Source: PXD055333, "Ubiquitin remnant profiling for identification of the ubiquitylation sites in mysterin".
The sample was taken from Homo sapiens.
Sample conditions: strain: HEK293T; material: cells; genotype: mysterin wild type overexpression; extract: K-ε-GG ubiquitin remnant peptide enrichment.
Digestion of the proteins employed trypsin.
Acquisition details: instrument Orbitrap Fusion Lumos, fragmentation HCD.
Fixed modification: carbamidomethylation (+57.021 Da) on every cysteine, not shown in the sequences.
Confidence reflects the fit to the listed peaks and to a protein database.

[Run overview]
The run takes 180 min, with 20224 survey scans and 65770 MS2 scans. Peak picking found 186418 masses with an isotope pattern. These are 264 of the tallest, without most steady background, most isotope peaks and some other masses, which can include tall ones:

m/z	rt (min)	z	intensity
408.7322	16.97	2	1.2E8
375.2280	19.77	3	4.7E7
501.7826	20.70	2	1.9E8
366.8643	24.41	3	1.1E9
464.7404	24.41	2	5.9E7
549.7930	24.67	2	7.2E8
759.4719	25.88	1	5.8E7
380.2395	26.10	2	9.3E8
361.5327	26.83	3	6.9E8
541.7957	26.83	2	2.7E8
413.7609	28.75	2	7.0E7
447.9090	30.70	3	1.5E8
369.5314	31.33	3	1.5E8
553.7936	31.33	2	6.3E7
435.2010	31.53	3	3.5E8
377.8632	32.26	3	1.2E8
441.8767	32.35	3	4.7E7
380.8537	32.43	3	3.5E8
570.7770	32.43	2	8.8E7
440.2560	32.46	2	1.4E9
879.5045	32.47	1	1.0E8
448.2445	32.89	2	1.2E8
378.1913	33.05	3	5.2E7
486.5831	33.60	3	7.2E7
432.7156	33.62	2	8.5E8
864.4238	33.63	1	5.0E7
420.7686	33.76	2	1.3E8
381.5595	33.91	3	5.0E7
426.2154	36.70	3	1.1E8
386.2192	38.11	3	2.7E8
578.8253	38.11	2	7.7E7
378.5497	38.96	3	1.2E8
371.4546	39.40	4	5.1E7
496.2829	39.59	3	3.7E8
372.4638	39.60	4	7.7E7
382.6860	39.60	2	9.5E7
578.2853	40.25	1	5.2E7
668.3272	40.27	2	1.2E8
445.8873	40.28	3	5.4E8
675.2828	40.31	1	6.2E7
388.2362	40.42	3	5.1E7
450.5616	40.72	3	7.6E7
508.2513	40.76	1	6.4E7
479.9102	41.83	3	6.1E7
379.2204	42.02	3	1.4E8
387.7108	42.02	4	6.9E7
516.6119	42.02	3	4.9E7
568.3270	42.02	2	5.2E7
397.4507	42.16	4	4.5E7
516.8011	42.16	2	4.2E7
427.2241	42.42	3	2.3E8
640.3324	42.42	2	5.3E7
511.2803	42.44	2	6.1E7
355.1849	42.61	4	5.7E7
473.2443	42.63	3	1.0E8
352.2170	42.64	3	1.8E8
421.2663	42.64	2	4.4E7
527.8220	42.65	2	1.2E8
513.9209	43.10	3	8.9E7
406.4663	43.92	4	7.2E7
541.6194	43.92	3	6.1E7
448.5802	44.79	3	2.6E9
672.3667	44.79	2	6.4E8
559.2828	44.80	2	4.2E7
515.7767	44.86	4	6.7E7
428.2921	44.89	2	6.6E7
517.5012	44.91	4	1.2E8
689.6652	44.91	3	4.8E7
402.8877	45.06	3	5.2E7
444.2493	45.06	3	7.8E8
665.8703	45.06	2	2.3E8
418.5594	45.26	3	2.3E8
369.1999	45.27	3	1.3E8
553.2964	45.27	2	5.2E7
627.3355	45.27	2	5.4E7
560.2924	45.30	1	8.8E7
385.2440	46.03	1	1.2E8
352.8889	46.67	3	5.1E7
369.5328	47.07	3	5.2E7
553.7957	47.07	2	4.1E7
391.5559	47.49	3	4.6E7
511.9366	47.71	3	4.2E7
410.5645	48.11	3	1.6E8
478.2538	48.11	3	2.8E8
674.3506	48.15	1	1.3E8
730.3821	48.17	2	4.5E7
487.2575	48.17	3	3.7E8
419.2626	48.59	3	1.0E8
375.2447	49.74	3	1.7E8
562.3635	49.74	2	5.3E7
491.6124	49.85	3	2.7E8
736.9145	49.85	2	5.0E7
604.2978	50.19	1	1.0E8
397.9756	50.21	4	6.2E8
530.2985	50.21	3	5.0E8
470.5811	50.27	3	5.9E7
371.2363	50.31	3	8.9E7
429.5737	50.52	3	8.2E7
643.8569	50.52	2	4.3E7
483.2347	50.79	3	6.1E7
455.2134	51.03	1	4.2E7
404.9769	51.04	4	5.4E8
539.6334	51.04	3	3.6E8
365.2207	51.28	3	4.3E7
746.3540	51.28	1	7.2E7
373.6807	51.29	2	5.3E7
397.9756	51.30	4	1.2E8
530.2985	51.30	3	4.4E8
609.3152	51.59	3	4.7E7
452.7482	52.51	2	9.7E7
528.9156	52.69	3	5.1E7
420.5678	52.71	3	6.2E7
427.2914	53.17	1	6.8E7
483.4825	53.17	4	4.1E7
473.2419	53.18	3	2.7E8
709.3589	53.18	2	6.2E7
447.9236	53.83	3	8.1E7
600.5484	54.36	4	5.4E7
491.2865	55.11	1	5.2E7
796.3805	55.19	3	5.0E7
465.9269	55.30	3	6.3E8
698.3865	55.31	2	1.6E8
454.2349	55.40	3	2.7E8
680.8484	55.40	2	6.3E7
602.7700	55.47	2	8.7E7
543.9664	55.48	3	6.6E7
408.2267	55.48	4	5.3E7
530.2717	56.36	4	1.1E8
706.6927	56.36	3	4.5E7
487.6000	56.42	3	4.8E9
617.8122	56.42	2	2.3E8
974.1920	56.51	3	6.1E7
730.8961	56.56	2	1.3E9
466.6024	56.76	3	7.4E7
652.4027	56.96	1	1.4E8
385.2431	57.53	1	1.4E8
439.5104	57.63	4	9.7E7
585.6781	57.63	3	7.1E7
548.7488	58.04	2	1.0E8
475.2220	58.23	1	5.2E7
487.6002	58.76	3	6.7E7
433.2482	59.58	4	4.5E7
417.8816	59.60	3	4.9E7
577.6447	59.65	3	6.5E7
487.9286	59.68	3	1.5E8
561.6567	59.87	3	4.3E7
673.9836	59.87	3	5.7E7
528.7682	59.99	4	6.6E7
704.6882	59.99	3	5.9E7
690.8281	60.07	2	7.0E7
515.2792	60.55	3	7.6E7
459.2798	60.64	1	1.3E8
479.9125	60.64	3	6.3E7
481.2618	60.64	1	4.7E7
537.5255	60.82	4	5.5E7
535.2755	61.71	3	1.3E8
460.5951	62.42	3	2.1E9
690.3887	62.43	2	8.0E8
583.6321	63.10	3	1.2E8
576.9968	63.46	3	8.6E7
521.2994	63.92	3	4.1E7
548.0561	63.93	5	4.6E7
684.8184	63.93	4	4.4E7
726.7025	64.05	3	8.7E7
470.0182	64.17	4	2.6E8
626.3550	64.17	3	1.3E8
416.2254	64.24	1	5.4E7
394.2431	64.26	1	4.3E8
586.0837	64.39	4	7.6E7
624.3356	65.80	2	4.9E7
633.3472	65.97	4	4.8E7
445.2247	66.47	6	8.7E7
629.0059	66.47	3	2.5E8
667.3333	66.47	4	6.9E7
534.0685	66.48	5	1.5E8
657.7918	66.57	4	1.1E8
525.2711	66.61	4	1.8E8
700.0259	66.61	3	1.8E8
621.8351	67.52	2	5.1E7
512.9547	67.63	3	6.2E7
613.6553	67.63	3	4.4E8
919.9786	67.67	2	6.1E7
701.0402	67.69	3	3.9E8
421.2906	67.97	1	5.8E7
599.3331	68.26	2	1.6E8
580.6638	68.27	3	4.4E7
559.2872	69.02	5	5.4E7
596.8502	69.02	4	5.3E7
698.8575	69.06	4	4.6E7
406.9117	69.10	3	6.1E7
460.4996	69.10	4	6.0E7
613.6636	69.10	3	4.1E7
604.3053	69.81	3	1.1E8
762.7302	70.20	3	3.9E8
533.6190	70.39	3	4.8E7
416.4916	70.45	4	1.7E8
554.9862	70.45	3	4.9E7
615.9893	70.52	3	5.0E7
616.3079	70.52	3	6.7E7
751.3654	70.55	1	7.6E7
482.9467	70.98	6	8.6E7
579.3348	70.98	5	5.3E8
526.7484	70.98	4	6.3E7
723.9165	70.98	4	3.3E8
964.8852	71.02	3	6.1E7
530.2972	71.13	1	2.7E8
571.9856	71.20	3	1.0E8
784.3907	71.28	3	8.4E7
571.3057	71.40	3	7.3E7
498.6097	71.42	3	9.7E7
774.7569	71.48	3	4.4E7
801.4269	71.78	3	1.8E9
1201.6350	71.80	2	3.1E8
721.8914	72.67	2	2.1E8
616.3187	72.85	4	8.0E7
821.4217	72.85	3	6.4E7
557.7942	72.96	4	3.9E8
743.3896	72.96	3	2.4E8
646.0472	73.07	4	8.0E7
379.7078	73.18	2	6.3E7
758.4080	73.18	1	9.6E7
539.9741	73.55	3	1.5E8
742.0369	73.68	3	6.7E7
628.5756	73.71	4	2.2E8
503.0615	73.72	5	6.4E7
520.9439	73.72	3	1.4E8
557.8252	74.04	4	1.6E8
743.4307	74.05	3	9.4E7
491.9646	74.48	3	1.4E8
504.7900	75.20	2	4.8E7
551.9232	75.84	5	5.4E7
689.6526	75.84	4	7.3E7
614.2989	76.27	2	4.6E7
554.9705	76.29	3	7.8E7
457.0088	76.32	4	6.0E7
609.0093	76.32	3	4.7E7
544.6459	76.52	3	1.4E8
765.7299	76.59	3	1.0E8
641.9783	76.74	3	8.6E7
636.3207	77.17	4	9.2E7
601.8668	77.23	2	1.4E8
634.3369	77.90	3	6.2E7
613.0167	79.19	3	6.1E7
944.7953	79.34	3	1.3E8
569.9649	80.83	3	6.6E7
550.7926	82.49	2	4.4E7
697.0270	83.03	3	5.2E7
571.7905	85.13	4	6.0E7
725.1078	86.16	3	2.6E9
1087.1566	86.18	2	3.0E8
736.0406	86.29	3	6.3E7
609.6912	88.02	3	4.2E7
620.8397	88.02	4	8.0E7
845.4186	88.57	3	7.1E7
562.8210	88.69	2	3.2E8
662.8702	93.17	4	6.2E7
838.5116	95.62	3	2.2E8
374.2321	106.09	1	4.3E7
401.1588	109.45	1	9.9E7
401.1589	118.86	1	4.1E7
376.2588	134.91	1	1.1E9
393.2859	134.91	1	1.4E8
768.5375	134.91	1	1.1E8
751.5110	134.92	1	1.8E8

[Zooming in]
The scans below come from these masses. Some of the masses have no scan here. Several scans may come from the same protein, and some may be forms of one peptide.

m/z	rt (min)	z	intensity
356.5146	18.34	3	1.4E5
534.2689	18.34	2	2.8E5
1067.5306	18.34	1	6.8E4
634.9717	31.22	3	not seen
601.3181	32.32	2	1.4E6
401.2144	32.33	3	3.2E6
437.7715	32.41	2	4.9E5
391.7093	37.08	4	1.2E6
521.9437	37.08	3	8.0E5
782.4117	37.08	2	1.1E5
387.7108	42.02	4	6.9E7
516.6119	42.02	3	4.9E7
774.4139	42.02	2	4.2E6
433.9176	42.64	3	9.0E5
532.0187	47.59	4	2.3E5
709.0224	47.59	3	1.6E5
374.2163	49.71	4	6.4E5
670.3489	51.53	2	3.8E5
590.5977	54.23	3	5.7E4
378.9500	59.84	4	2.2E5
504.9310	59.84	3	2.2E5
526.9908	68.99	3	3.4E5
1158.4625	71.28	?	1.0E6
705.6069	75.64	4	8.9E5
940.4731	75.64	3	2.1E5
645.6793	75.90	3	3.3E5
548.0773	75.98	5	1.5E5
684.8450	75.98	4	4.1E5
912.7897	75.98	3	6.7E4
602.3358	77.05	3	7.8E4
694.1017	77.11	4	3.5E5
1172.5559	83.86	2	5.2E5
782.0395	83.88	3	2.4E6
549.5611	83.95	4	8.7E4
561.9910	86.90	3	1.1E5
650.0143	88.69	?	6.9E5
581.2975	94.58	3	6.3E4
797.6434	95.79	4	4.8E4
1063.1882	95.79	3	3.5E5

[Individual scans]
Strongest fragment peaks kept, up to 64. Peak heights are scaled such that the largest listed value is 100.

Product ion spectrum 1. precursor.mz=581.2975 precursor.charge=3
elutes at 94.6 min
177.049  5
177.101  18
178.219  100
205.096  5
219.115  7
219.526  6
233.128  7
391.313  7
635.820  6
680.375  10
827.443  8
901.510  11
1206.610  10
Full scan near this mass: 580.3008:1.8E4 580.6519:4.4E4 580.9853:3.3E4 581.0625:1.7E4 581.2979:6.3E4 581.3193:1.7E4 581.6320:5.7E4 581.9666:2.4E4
Peptide call: GFAFITFMFPEHAVK
Confidence: very likely, 90%
Source protein: Probable RNA-binding protein 19 (RBM19, Q9Y4C8)
Labelled peaks: 680.38 y6; 827.44 y7; 1206.61 y10; 205.10 b2; 177.10 a2

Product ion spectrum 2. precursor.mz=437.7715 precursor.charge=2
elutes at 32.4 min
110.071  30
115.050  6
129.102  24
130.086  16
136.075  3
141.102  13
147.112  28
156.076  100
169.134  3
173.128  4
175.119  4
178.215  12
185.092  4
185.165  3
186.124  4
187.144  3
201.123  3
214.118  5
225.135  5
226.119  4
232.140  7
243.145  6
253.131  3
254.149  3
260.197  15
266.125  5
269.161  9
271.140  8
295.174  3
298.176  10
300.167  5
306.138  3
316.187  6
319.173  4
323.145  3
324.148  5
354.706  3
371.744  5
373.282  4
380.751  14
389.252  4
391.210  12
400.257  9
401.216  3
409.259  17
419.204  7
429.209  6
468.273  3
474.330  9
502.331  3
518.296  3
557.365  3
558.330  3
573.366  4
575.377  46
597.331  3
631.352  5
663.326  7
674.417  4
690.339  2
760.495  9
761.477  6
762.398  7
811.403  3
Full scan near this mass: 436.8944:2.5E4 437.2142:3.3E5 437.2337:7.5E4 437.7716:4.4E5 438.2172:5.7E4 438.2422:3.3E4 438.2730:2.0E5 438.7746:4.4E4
Peptide call: GK[+114.0429]TTLLK
Confidence: likely, 80%
Other candidates: GK[+114.0429]TTILK (long shot, 10%)
The sequence fits with Ile and with Leu.
Source protein: ATP-binding cassette sub-family F member 1 (ABCF1, Q8NE71) (or a close relative)
Labelled peaks (first sequence): 147.11 y1; 260.20 y2; 373.28 y3; 474.33 y4; 575.38 y5; 409.26 y6(2+); 300.17 b2; 401.22 b3; 129.10 y1-H2O; 130.09 y1-NH3; 557.37 y5-H2O; 400.26 y6-H2O(2+); 597.33 b5-H2O; 298.18 TTL-H2O internal; 316.19 TTL internal; 558.33 K[+114.0429]TTL internal

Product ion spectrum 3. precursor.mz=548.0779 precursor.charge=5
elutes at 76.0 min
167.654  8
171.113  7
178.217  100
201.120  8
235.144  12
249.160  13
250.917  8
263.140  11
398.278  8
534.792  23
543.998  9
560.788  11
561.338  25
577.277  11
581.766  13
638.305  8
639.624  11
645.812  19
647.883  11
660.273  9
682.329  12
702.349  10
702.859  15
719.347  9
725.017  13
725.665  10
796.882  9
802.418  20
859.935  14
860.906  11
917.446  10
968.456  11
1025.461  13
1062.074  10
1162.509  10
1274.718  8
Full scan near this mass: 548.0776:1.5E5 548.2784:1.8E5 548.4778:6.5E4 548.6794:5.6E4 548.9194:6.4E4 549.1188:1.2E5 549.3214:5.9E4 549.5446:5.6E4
Peptide call: KGLVYIQQTDDSLIHFCWK[+114.0429]DR
Confidence: very likely, 90%
Source protein: Proteasomal ubiquitin receptor ADRM1 (ADRM1, Q16186)
Labelled peaks: 1025.46 y6; 1162.51 y7; 581.77 y7(2+); 638.31 y8(2+); 398.28 b4; 561.34 b5

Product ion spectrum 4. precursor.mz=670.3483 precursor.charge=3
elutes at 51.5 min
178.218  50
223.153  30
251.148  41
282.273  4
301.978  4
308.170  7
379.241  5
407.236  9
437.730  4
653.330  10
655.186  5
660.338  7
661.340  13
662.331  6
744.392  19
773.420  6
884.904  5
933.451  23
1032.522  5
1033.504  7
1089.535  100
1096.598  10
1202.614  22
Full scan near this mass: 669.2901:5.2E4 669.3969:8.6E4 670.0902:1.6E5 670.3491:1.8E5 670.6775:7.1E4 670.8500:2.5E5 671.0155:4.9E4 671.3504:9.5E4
Peptide call: not identified

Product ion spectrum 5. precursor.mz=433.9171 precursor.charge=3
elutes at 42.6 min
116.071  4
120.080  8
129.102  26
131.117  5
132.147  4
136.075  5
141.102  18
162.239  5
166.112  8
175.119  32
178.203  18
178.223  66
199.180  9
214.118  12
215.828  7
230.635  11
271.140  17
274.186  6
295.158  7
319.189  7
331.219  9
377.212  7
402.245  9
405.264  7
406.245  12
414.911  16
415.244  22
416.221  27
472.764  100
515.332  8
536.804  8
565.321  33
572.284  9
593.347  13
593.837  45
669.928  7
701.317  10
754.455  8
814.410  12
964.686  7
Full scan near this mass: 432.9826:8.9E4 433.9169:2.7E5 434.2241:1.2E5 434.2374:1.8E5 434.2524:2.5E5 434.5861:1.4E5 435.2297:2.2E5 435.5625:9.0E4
Peptide call: LK[+114.0429]LLEEERR
Confidence: near certain, 99%
Source protein: ATP-binding cassette sub-family F member 1 (ABCF1, Q8NE71)
Labelled peaks: 175.12 y1; 331.22 y2; 166.11 y2(2+); 230.64 y3(2+); 295.16 y4(2+); 416.22 y6(2+); 472.76 y7(2+); 593.84 y8(2+); 572.28 y4-NH3; 701.32 y5-NH3; 814.41 y6-NH3

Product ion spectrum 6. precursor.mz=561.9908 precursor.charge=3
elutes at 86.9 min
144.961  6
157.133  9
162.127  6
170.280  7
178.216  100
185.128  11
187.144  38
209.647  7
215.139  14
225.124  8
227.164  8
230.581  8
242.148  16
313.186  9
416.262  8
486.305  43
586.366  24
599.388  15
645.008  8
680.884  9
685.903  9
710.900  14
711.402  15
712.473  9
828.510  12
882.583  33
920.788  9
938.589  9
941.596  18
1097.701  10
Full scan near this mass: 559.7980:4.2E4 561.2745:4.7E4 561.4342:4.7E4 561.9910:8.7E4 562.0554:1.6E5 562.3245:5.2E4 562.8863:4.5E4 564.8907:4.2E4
Peptide call: LAELCGVLK[+114.0429]AVLQR
Confidence: very likely, 90%
Source protein: Importin-4 (IPO4, Q8TEX9)
Labelled peaks: 416.26 y3; 586.37 y5; 828.51 y6; 941.60 y7; 685.90 y11(2+); 185.13 b2; 157.13 a2

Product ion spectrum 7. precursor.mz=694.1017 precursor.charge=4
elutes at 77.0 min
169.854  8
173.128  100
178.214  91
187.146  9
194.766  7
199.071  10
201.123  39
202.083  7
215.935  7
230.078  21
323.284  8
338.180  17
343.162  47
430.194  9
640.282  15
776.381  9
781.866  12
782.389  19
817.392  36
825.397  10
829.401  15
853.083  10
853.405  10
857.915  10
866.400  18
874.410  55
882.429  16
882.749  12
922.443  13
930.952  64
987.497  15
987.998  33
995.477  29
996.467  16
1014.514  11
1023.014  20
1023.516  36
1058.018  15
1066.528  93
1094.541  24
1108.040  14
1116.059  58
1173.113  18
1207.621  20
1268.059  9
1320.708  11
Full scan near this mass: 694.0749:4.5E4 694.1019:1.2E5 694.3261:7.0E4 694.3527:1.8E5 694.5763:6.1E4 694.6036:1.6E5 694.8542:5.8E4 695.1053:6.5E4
Peptide call: TVNDIVSALLNAEDEKREEEK[+114.0429]EK
Confidence: toss-up, 60%
Other candidates: TVNDIVSALLNAEDEKREEEKEK[+114.0429] (long shot, 30%); TVNDIVSALLNAEDEK[+114.0429]REEEKEK (long shot, 10%)
The peaks do not settle the modification site.
Source protein: Baculoviral IAP repeat-containing protein 2 (BIRC2, Q13490)
Labelled peaks (first sequence): 776.38 y5; 781.87 y11(2+); 817.39 y12(2+); 874.41 y13(2+); 930.95 y14(2+); 987.50 y15(2+); 1023.01 y16(2+); 1066.53 y17(2+); 1116.06 y18(2+); 201.12 b2; 430.19 b4; 922.44 y14-NH3(2+); 1058.02 y17-NH3(2+); 173.13 a2; 202.08 ND-CO internal; 230.08 ND internal; 343.16 NDI internal; 988.00 y15(2+) M+1; 1023.52 y16(2+) M+1

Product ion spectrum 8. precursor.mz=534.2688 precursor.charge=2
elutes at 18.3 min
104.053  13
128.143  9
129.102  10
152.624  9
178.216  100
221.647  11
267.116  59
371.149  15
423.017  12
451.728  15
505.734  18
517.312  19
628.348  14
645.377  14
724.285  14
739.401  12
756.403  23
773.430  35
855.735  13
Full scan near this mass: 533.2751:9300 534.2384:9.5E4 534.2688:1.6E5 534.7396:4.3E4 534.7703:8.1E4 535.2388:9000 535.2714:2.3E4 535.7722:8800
Peptide call: MYQQK[+114.0429]QK
Confidence: very likely, 90%
Other candidates: MYQQKQK[+114.0429] (long shot, 5%)
The peaks do not settle the modification site.
Source protein: ATP-binding cassette sub-family F member 1 (ABCF1, Q8NE71)
Labelled peaks (first sequence): 517.31 y3; 645.38 y4; 773.43 y5; 129.10 y1-H2O; 628.35 y4-NH3; 756.40 y5-NH3; 267.12 a2; 104.05 imm M

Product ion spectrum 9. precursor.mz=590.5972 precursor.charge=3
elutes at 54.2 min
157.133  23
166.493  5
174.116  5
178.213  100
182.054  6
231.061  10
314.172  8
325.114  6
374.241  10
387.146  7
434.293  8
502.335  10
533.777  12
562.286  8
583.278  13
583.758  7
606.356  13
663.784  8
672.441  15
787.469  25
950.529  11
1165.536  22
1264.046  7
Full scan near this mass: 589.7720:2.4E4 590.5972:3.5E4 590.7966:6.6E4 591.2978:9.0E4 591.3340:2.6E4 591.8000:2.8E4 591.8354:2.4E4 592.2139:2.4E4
Peptide call: ALEMCPSCFQK[+114.0429]ER
Confidence: toss-up, 60%
Source protein: Tetratricopeptide repeat protein 1 (TTC1, Q99614), if the peptide is right
Labelled peaks: 1165.54 y8; 583.28 y8(2+); 314.17 b3; 157.13 a2

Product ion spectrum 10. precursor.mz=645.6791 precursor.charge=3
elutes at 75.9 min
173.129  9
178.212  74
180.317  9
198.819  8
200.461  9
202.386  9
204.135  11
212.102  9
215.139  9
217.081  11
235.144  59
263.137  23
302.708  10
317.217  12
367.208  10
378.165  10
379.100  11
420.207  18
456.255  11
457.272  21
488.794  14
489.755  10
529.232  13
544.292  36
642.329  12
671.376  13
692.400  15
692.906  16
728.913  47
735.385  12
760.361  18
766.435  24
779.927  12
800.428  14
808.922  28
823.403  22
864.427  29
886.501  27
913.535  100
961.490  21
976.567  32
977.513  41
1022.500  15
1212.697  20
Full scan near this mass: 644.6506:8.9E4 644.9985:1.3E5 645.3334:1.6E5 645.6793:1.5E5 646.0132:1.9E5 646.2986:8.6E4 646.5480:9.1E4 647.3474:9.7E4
Peptide call: YVDTPFGK[+114.0429]PSDALILGK
Confidence: very likely, 90%
Source protein: S-methyl-5'-thioadenosine phosphorylase (MTAP, Q13126)
Labelled peaks: 204.14 y2; 317.22 y3; 913.54 y9; 457.27 y9(2+); 1212.70 y11; 728.91 y13(2+); 263.14 b2; 378.17 b3; 1022.50 b8; 671.38 y12-H2O(2+); 235.14 a2; 544.29 PFGK[+114.0429] internal

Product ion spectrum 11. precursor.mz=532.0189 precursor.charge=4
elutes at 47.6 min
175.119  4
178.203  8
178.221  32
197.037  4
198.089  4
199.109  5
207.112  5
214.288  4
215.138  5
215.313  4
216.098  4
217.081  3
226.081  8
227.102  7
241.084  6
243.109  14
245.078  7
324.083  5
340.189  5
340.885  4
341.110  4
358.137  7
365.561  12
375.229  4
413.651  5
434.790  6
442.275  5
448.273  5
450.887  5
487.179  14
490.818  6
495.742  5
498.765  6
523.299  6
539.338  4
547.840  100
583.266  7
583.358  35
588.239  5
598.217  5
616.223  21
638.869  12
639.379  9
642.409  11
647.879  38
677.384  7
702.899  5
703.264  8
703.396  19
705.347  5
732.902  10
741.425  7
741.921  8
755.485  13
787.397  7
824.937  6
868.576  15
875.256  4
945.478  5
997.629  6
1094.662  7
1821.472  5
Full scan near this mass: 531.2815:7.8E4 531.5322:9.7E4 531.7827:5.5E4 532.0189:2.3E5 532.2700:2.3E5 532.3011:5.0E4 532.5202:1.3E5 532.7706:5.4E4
Peptide call: NQDEESQEAPELLK[+114.0429]RPK
Confidence: near certain, 98%
Source protein: ATP-binding cassette sub-family F member 1 (ABCF1, Q8NE71)
Labelled peaks: 642.41 y4; 755.49 y5; 868.58 y6; 434.79 y6(2+); 997.63 y7; 1094.66 y8; 547.84 y8(2+); 365.56 y8(3+); 583.36 y9(2+); 647.88 y10(2+); 243.11 b2; 358.14 b3; 487.18 b4; 616.22 b5; 703.26 b6; 638.87 y10-H2O(2+); 702.90 y11-H2O(2+); 703.40 y11-NH3(2+); 226.08 b2-NH3; 341.11 b3-NH3; 598.22 b5-H2O; 198.09 SQ-H2O internal; 199.11 PE-CO internal; 216.10 SQ internal; 217.08 ES internal; 227.10 PE internal; 245.08 DE internal; 340.19 PEL internal

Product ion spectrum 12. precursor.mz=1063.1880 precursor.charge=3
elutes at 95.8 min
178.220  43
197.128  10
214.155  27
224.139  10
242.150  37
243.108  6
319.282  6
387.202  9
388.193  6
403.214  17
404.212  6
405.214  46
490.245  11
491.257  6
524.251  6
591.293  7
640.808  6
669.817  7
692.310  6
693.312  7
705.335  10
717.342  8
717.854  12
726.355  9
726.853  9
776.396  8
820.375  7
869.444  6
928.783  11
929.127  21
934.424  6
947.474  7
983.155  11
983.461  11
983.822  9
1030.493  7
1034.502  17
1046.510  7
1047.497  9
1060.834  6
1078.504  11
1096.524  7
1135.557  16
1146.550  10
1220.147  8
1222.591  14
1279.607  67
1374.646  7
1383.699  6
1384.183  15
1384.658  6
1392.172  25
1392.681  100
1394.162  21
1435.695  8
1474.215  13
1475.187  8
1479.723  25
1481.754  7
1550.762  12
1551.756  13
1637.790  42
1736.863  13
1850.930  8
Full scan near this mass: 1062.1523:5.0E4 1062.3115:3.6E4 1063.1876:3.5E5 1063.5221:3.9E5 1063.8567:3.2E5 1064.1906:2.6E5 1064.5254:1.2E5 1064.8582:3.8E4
Peptide call: QLYPSCSFIQNLVSASLGSTSK[+114.0429]NTSPMR
Confidence: near certain, 99%
Source protein: Baculoviral IAP repeat-containing protein 2 (BIRC2, Q13490)
Labelled peaks: 403.21 y3; 490.25 y4; 591.29 y5; 705.34 y6; 947.47 y7; 1034.50 y8; 1135.56 y9; 1222.59 y10; 1279.61 y11; 1392.68 y12; 1479.72 y13; 1736.86 y16; 1046.51 y19(2+); 1392.17 y25(2+); 242.15 b2; 405.21 b3; 1096.52 b9; 1550.76 b13; 1637.79 b14; 224.14 b2-H2O; 387.20 b3-H2O; 388.19 b3-NH3; 1078.50 b9-H2O; 1384.18 b25-H2O(2+); 1384.66 b25-NH3(2+); 214.16 a2; 243.11 QN internal; 692.31 PSCSFI internal; 1551.76 b13 M+1

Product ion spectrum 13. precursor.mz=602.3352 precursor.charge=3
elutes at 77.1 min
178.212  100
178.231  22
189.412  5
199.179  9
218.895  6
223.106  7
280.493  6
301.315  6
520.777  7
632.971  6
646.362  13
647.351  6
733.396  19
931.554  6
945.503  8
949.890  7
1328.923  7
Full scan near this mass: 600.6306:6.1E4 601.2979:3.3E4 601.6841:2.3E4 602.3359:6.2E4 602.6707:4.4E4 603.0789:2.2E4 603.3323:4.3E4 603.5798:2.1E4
Peptide call: LLNYLLDNLSGTAK[+114.0429]R
Confidence: toss-up, 60%
Source protein: CCR4-NOT transcription complex subunit 6 (CNOT6, Q9ULM6), if the peptide is right
Labelled peaks: 646.36 y5; 733.40 y6; 199.18 a2

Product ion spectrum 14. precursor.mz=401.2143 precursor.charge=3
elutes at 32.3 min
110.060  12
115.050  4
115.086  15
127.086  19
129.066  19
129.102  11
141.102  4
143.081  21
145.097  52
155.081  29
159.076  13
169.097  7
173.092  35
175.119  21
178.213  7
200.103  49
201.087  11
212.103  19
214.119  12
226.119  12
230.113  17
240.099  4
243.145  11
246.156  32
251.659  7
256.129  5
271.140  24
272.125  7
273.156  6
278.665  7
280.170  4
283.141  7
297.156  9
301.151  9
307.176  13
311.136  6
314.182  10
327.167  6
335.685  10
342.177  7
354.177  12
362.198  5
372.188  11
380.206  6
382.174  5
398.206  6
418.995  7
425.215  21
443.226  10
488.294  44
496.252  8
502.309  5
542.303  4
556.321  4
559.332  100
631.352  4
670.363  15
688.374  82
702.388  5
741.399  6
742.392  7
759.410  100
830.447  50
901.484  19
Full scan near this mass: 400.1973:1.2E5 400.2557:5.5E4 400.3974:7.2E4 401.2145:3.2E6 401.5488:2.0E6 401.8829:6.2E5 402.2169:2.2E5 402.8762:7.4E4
Peptide call: ATGAAAAEAK[+114.0429]AR
Confidence: near certain, 99%
Source protein: ATP-binding cassette sub-family F member 1 (ABCF1, Q8NE71)
Labelled peaks: 175.12 y1; 246.16 y2; 488.29 y3; 559.33 y4; 280.17 y4(2+); 688.37 y5; 759.41 y6; 380.21 y6(2+); 830.45 y7; 901.48 y8; 173.09 b2; 230.11 b3; 301.15 b4; 372.19 b5; 443.23 b6; 542.30 y4-NH3; 670.36 y5-H2O; 335.69 y5-H2O(2+); 741.40 y6-H2O; 155.08 b2-H2O; 212.10 b3-H2O; 283.14 b4-H2O; 354.18 b5-H2O; 425.22 b6-H2O; 496.25 b7-H2O; 145.10 a2; 273.16 a4; 115.09 AA-CO internal; 129.07 GA internal; 143.08 AA internal; 159.08 TG internal; 200.10 GAA internal; 201.09 AE internal; 214.12 AAA internal; 271.14 GAAA internal; 272.13 AAE internal; 314.18 AK[+114.0429] internal

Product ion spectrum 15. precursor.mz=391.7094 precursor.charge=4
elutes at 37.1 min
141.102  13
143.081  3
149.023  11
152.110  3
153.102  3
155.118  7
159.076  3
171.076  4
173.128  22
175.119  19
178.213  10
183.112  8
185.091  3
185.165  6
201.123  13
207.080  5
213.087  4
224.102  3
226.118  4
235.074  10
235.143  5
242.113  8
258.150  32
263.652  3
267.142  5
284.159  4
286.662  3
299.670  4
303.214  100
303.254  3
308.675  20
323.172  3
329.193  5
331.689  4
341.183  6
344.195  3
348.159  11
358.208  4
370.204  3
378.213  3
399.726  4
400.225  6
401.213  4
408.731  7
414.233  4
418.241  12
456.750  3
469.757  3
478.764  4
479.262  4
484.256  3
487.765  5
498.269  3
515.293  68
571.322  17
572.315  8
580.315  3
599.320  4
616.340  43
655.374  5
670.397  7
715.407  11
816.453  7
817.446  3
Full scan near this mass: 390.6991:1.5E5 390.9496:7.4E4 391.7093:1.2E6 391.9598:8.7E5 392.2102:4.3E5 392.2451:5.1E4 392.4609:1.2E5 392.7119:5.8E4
Peptide call: M[+15.9949]SLK[+114.0429]GTTVTPDKR
Confidence: near certain, 99%
Source protein: Proteasomal ubiquitin receptor ADRM1 (ADRM1, Q16186)
Labelled peaks: 175.12 y1; 303.21 y2; 152.11 y2(2+); 418.24 y3; 515.29 y4; 258.15 y4(2+); 616.34 y5; 308.68 y5(2+); 715.41 y6; 358.21 y6(2+); 816.45 y7; 408.73 y7(2+); 487.77 y9(2+); 235.07 b2; 348.16 b3; 400.23 y3-H2O; 401.21 y3-NH3; 498.27 y4-NH3; 599.32 y5-NH3; 299.67 y5-H2O(2+); 399.73 y7-H2O(2+); 478.76 y9-H2O(2+); 171.08 b2-CH4SO; 284.16 b3-CH4SO; 207.08 a2; 159.08 GT internal; 173.13 SL-CO internal; 183.11 SL-H2O internal; 185.09 PD-CO internal; 201.12 SL internal; 213.09 PD internal; 341.18 PDK internal; 479.26 y9-H2O(2+) M+1

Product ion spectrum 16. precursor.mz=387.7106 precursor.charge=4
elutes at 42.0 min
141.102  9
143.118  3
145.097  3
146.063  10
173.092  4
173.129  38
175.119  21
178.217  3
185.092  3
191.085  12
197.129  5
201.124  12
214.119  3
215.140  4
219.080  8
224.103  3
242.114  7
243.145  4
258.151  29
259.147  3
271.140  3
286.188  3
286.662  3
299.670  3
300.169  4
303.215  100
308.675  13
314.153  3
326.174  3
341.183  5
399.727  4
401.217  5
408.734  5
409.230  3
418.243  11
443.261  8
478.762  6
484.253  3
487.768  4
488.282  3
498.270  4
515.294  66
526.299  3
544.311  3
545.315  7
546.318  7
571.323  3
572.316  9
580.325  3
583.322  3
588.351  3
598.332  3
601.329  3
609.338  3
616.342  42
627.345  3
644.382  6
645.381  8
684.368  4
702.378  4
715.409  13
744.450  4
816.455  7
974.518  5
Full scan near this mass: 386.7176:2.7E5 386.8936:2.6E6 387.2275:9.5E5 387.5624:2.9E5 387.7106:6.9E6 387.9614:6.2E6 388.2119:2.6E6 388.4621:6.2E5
Relative to scan 15, this peptide measures about 16.00 Da lighter. The peaks in common include scan 15's y4, y4(2+), y5, y5(2+), y6, y7, y7(2+) and y9(2+). Shifted by that mass: that scan's b2 to 219.08.
Peptide call: MSLK[+114.0429]GTTVTPDKR
Confidence: near certain, 99%
Source protein: Proteasomal ubiquitin receptor ADRM1 (ADRM1, Q16186)
Labelled peaks: 175.12 y1; 303.22 y2; 418.24 y3; 515.29 y4; 258.15 y4(2+); 616.34 y5; 308.68 y5(2+); 715.41 y6; 816.46 y7; 408.73 y7(2+); 487.77 y9(2+); 219.08 b2; 286.19 y2-NH3; 401.22 y3-NH3; 498.27 y4-NH3; 598.33 y5-H2O; 299.67 y5-H2O(2+); 399.73 y7-H2O(2+); 478.76 y9-H2O(2+); 314.15 b3-H2O; 191.09 a2; 173.13 SL-CO internal; 201.12 SL internal; 300.17 K[+114.0429]G internal; 341.18 PDK internal; 443.26 SLK[+114.0429] internal

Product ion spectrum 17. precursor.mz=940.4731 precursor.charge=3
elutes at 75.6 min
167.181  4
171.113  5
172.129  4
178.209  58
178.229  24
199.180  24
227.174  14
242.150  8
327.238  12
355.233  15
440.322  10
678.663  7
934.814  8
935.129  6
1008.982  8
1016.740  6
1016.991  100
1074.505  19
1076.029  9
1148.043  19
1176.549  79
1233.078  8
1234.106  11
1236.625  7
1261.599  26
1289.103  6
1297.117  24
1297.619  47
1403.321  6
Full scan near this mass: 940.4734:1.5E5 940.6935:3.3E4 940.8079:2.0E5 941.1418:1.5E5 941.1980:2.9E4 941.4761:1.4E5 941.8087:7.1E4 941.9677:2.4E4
Peptide call: ILAGLGFDPEMQNRPTQK[+114.0429]FSGGWR
Confidence: very likely, 90%
Source protein: ATP-binding cassette sub-family F member 1 (ABCF1, Q8NE71)
Labelled peaks: 1016.99 y16(2+); 1074.51 y17(2+); 1148.04 y18(2+); 1176.55 y19(2+); 1233.08 y20(2+); 1261.60 y21(2+); 1297.12 y22(2+); 227.17 b2; 355.23 b4; 199.18 a2; 327.24 a4; 171.11 GL internal; 242.15 LAG internal; 1297.62 y22(2+) M+1

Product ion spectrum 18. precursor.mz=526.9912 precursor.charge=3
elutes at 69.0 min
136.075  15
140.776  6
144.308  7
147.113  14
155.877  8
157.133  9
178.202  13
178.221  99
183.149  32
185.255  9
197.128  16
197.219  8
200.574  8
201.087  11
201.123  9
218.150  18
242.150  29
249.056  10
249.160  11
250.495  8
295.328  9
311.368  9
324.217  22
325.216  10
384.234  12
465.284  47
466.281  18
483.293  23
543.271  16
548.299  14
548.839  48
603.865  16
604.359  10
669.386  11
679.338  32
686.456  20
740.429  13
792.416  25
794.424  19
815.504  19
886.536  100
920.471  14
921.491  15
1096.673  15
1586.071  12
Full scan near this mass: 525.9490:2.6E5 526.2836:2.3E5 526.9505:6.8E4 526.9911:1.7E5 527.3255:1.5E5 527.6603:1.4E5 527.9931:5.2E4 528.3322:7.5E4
Peptide call: QLIQPIAEK[+114.0429]IIAK
Confidence: near certain, 99%
Source protein: Nucleoredoxin (NXN, Q6DKJ4)
Labelled peaks: 147.11 y1; 218.15 y2; 686.46 y5; 815.50 y6; 886.54 y7; 1096.67 y9; 548.84 y9(2+); 242.15 b2; 483.29 b4; 201.12 y2-NH3; 603.87 y10-H2O(2+); 604.36 y10-NH3(2+); 465.28 b4-H2O; 201.09 AE internal

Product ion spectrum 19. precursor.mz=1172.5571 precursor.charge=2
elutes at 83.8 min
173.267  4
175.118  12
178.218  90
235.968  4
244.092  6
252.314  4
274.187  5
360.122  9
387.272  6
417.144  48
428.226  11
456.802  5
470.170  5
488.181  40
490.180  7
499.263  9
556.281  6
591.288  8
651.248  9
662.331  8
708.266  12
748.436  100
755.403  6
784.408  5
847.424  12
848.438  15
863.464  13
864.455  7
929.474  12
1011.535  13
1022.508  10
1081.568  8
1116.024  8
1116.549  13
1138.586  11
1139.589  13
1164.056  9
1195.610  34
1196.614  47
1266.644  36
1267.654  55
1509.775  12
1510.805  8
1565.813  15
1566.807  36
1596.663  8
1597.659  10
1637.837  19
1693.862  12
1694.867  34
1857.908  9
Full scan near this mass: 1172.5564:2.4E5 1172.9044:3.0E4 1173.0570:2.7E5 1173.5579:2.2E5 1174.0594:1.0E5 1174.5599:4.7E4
Peptide call: [+42.0106]-MEGGAYGAGK[+114.0429]AGGAFDPYTLVR
Confidence: near certain, 99%
Source protein: Synaptogyrin-1 (SYNGR1, O43759)
Labelled peaks: 175.12 y1; 274.19 y2; 387.27 y3; 748.44 y6; 863.46 y7; 1081.57 y9; 1138.59 y10; 1195.61 y11; 1266.64 y12; 1565.81 y14; 1693.86 y16; 847.42 y16(2+); 360.12 b3; 417.14 b4; 488.18 b5; 651.25 b6; 708.27 b7; 1596.66 b16; 470.17 b5-H2O; 1164.06 parent-NH3(2+); 244.09 EGG internal; 428.23 GAGK[+114.0429] internal; 1139.59 y10 M+1; 1196.61 y11 M+1; 1267.65 y12 M+1; 1597.66 b16 M+1

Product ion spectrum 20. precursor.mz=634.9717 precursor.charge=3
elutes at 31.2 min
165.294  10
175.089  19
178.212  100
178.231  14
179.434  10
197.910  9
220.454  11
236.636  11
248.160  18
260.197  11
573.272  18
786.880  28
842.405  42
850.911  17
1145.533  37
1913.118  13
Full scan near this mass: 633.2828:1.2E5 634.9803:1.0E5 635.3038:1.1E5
Peptide call: AMQNNAKPEQK[+114.0429]EGDTK
Confidence: very likely, 90%
Source protein: Proteasomal ubiquitin receptor ADRM1 (ADRM1, Q16186)
Labelled peaks: 248.16 y2; 1145.53 y9; 573.27 y9(2+); 786.88 y13(2+); 850.91 y14(2+); 842.41 y14-NH3(2+); 175.09 a2

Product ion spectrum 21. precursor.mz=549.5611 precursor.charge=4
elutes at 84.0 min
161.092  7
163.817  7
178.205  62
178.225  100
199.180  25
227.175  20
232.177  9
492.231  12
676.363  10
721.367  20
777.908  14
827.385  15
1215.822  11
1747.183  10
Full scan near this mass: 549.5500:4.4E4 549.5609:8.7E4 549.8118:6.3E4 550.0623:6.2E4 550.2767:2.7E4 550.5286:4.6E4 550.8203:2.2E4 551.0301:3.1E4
Peptide call: STLLLLLTGK[+114.0429]LTPTHGEMR
Confidence: toss-up, 60%
Source protein: ATP-binding cassette sub-family F member 1 (ABCF1, Q8NE71), if the peptide is right
Labelled peaks: 492.23 y4; 827.39 y7; 721.37 y12(2+); 777.91 y13(2+); 161.09 a2

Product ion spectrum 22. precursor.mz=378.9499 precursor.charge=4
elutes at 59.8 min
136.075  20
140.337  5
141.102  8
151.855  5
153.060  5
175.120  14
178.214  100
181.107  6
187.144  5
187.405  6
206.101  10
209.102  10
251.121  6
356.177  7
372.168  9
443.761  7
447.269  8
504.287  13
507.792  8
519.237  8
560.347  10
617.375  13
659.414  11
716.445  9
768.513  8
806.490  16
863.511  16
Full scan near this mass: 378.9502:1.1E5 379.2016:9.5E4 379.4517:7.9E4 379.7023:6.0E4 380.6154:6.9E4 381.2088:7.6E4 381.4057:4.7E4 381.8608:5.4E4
Peptide call: MFYAHFVLSK[+114.0429]R
Confidence: near certain, 99%
Source protein: Double-strand-break repair protein rad21 homolog (RAD21, O60216)
Labelled peaks: 175.12 y1; 504.29 y3; 617.38 y4; 716.45 y5; 863.51 y6; 251.12 a2; 372.17 YAH internal; 519.24 FYAH internal; 136.08 imm Y

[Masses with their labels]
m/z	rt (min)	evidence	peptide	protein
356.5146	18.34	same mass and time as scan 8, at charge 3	MYQQK[+114.0429]QK (site uncertain)	ABCF1
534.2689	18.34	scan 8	MYQQK[+114.0429]QK (site uncertain)	ABCF1
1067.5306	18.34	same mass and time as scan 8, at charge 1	MYQQK[+114.0429]QK (site uncertain)	ABCF1
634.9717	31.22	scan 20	AMQNNAKPEQK[+114.0429]EGDTK	ADRM1
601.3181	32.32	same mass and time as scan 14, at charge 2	ATGAAAAEAK[+114.0429]AR	ABCF1
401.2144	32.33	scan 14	ATGAAAAEAK[+114.0429]AR	ABCF1
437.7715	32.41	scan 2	GK[+114.0429]TTLLK (I or L uncertain)	ABCF1 (or a close relative)
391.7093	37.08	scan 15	M[+15.9949]SLK[+114.0429]GTTVTPDKR	ADRM1
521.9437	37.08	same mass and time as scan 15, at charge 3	M[+15.9949]SLK[+114.0429]GTTVTPDKR	ADRM1
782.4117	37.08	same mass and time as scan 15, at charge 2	M[+15.9949]SLK[+114.0429]GTTVTPDKR	ADRM1
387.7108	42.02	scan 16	MSLK[+114.0429]GTTVTPDKR	ADRM1
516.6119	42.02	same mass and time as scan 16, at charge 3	MSLK[+114.0429]GTTVTPDKR	ADRM1
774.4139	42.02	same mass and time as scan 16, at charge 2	MSLK[+114.0429]GTTVTPDKR	ADRM1
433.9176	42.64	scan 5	LK[+114.0429]LLEEERR	ABCF1
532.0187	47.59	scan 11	NQDEESQEAPELLK[+114.0429]RPK	ABCF1
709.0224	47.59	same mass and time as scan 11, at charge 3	NQDEESQEAPELLK[+114.0429]RPK	ABCF1
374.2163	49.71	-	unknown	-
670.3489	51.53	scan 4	unknown	-
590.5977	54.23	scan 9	ALEMCPSCFQK[+114.0429]ER (uncertain)	TTC1, if the peptide is right
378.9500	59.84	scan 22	MFYAHFVLSK[+114.0429]R	RAD21
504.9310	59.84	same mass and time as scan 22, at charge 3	MFYAHFVLSK[+114.0429]R	RAD21
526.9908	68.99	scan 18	QLIQPIAEK[+114.0429]IIAK	NXN
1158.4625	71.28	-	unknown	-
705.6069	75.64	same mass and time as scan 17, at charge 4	ILAGLGFDPEMQNRPTQK[+114.0429]FSGGWR	ABCF1
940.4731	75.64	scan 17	ILAGLGFDPEMQNRPTQK[+114.0429]FSGGWR	ABCF1
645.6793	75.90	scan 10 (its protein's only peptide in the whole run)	YVDTPFGK[+114.0429]PSDALILGK	MTAP (rests on one peptide)
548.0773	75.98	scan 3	KGLVYIQQTDDSLIHFCWK[+114.0429]DR	ADRM1
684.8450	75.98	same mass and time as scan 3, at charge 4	KGLVYIQQTDDSLIHFCWK[+114.0429]DR	ADRM1
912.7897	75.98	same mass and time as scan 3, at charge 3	KGLVYIQQTDDSLIHFCWK[+114.0429]DR	ADRM1
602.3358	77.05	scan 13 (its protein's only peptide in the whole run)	LLNYLLDNLSGTAK[+114.0429]R (uncertain)	CNOT6, if the peptide is right (rests on one peptide)
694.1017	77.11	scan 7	TVNDIVSALLNAEDEKREEEK[+114.0429]EK (site uncertain)	BIRC2
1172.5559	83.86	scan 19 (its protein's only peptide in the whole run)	[+42.0106]-MEGGAYGAGK[+114.0429]AGGAFDPYTLVR	SYNGR1 (rests on one peptide)
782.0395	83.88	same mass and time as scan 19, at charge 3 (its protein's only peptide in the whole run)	[+42.0106]-MEGGAYGAGK[+114.0429]AGGAFDPYTLVR	SYNGR1 (rests on one peptide)
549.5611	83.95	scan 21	STLLLLLTGK[+114.0429]LTPTHGEMR (uncertain)	ABCF1, if the peptide is right
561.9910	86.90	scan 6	LAELCGVLK[+114.0429]AVLQR	IPO4
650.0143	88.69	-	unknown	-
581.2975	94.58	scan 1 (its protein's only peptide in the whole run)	GFAFITFMFPEHAVK	RBM19 (rests on one peptide)
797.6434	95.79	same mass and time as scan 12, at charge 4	QLYPSCSFIQNLVSASLGSTSK[+114.0429]NTSPMR	BIRC2
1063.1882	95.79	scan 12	QLYPSCSFIQNLVSASLGSTSK[+114.0429]NTSPMR	BIRC2

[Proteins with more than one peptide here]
- Scans 2, 5, 8, 11, 14 and 17: 6 peptides of ATP-binding cassette sub-family F member 1 (ABCF1, Q8NE71). These scans cover residues 341-347, 388-396, 421-432, 434-457, 539-545 and 590-606 of its 845 residues. 1 of the peptides could also come from a close relative. Scan 21 may belong here too.
- Scans 3, 15, 16 and 20: 3 peptides of Proteasomal ubiquitin receptor ADRM1 (ADRM1, Q16186). These scans cover residues 31-64 and 380-395 of its 407 residues.
- Scans 7 and 12: 2 peptides of Baculoviral IAP repeat-containing protein 2 (BIRC2, Q13490). These scans cover residues 105-132 and 426-448 of its 618 residues.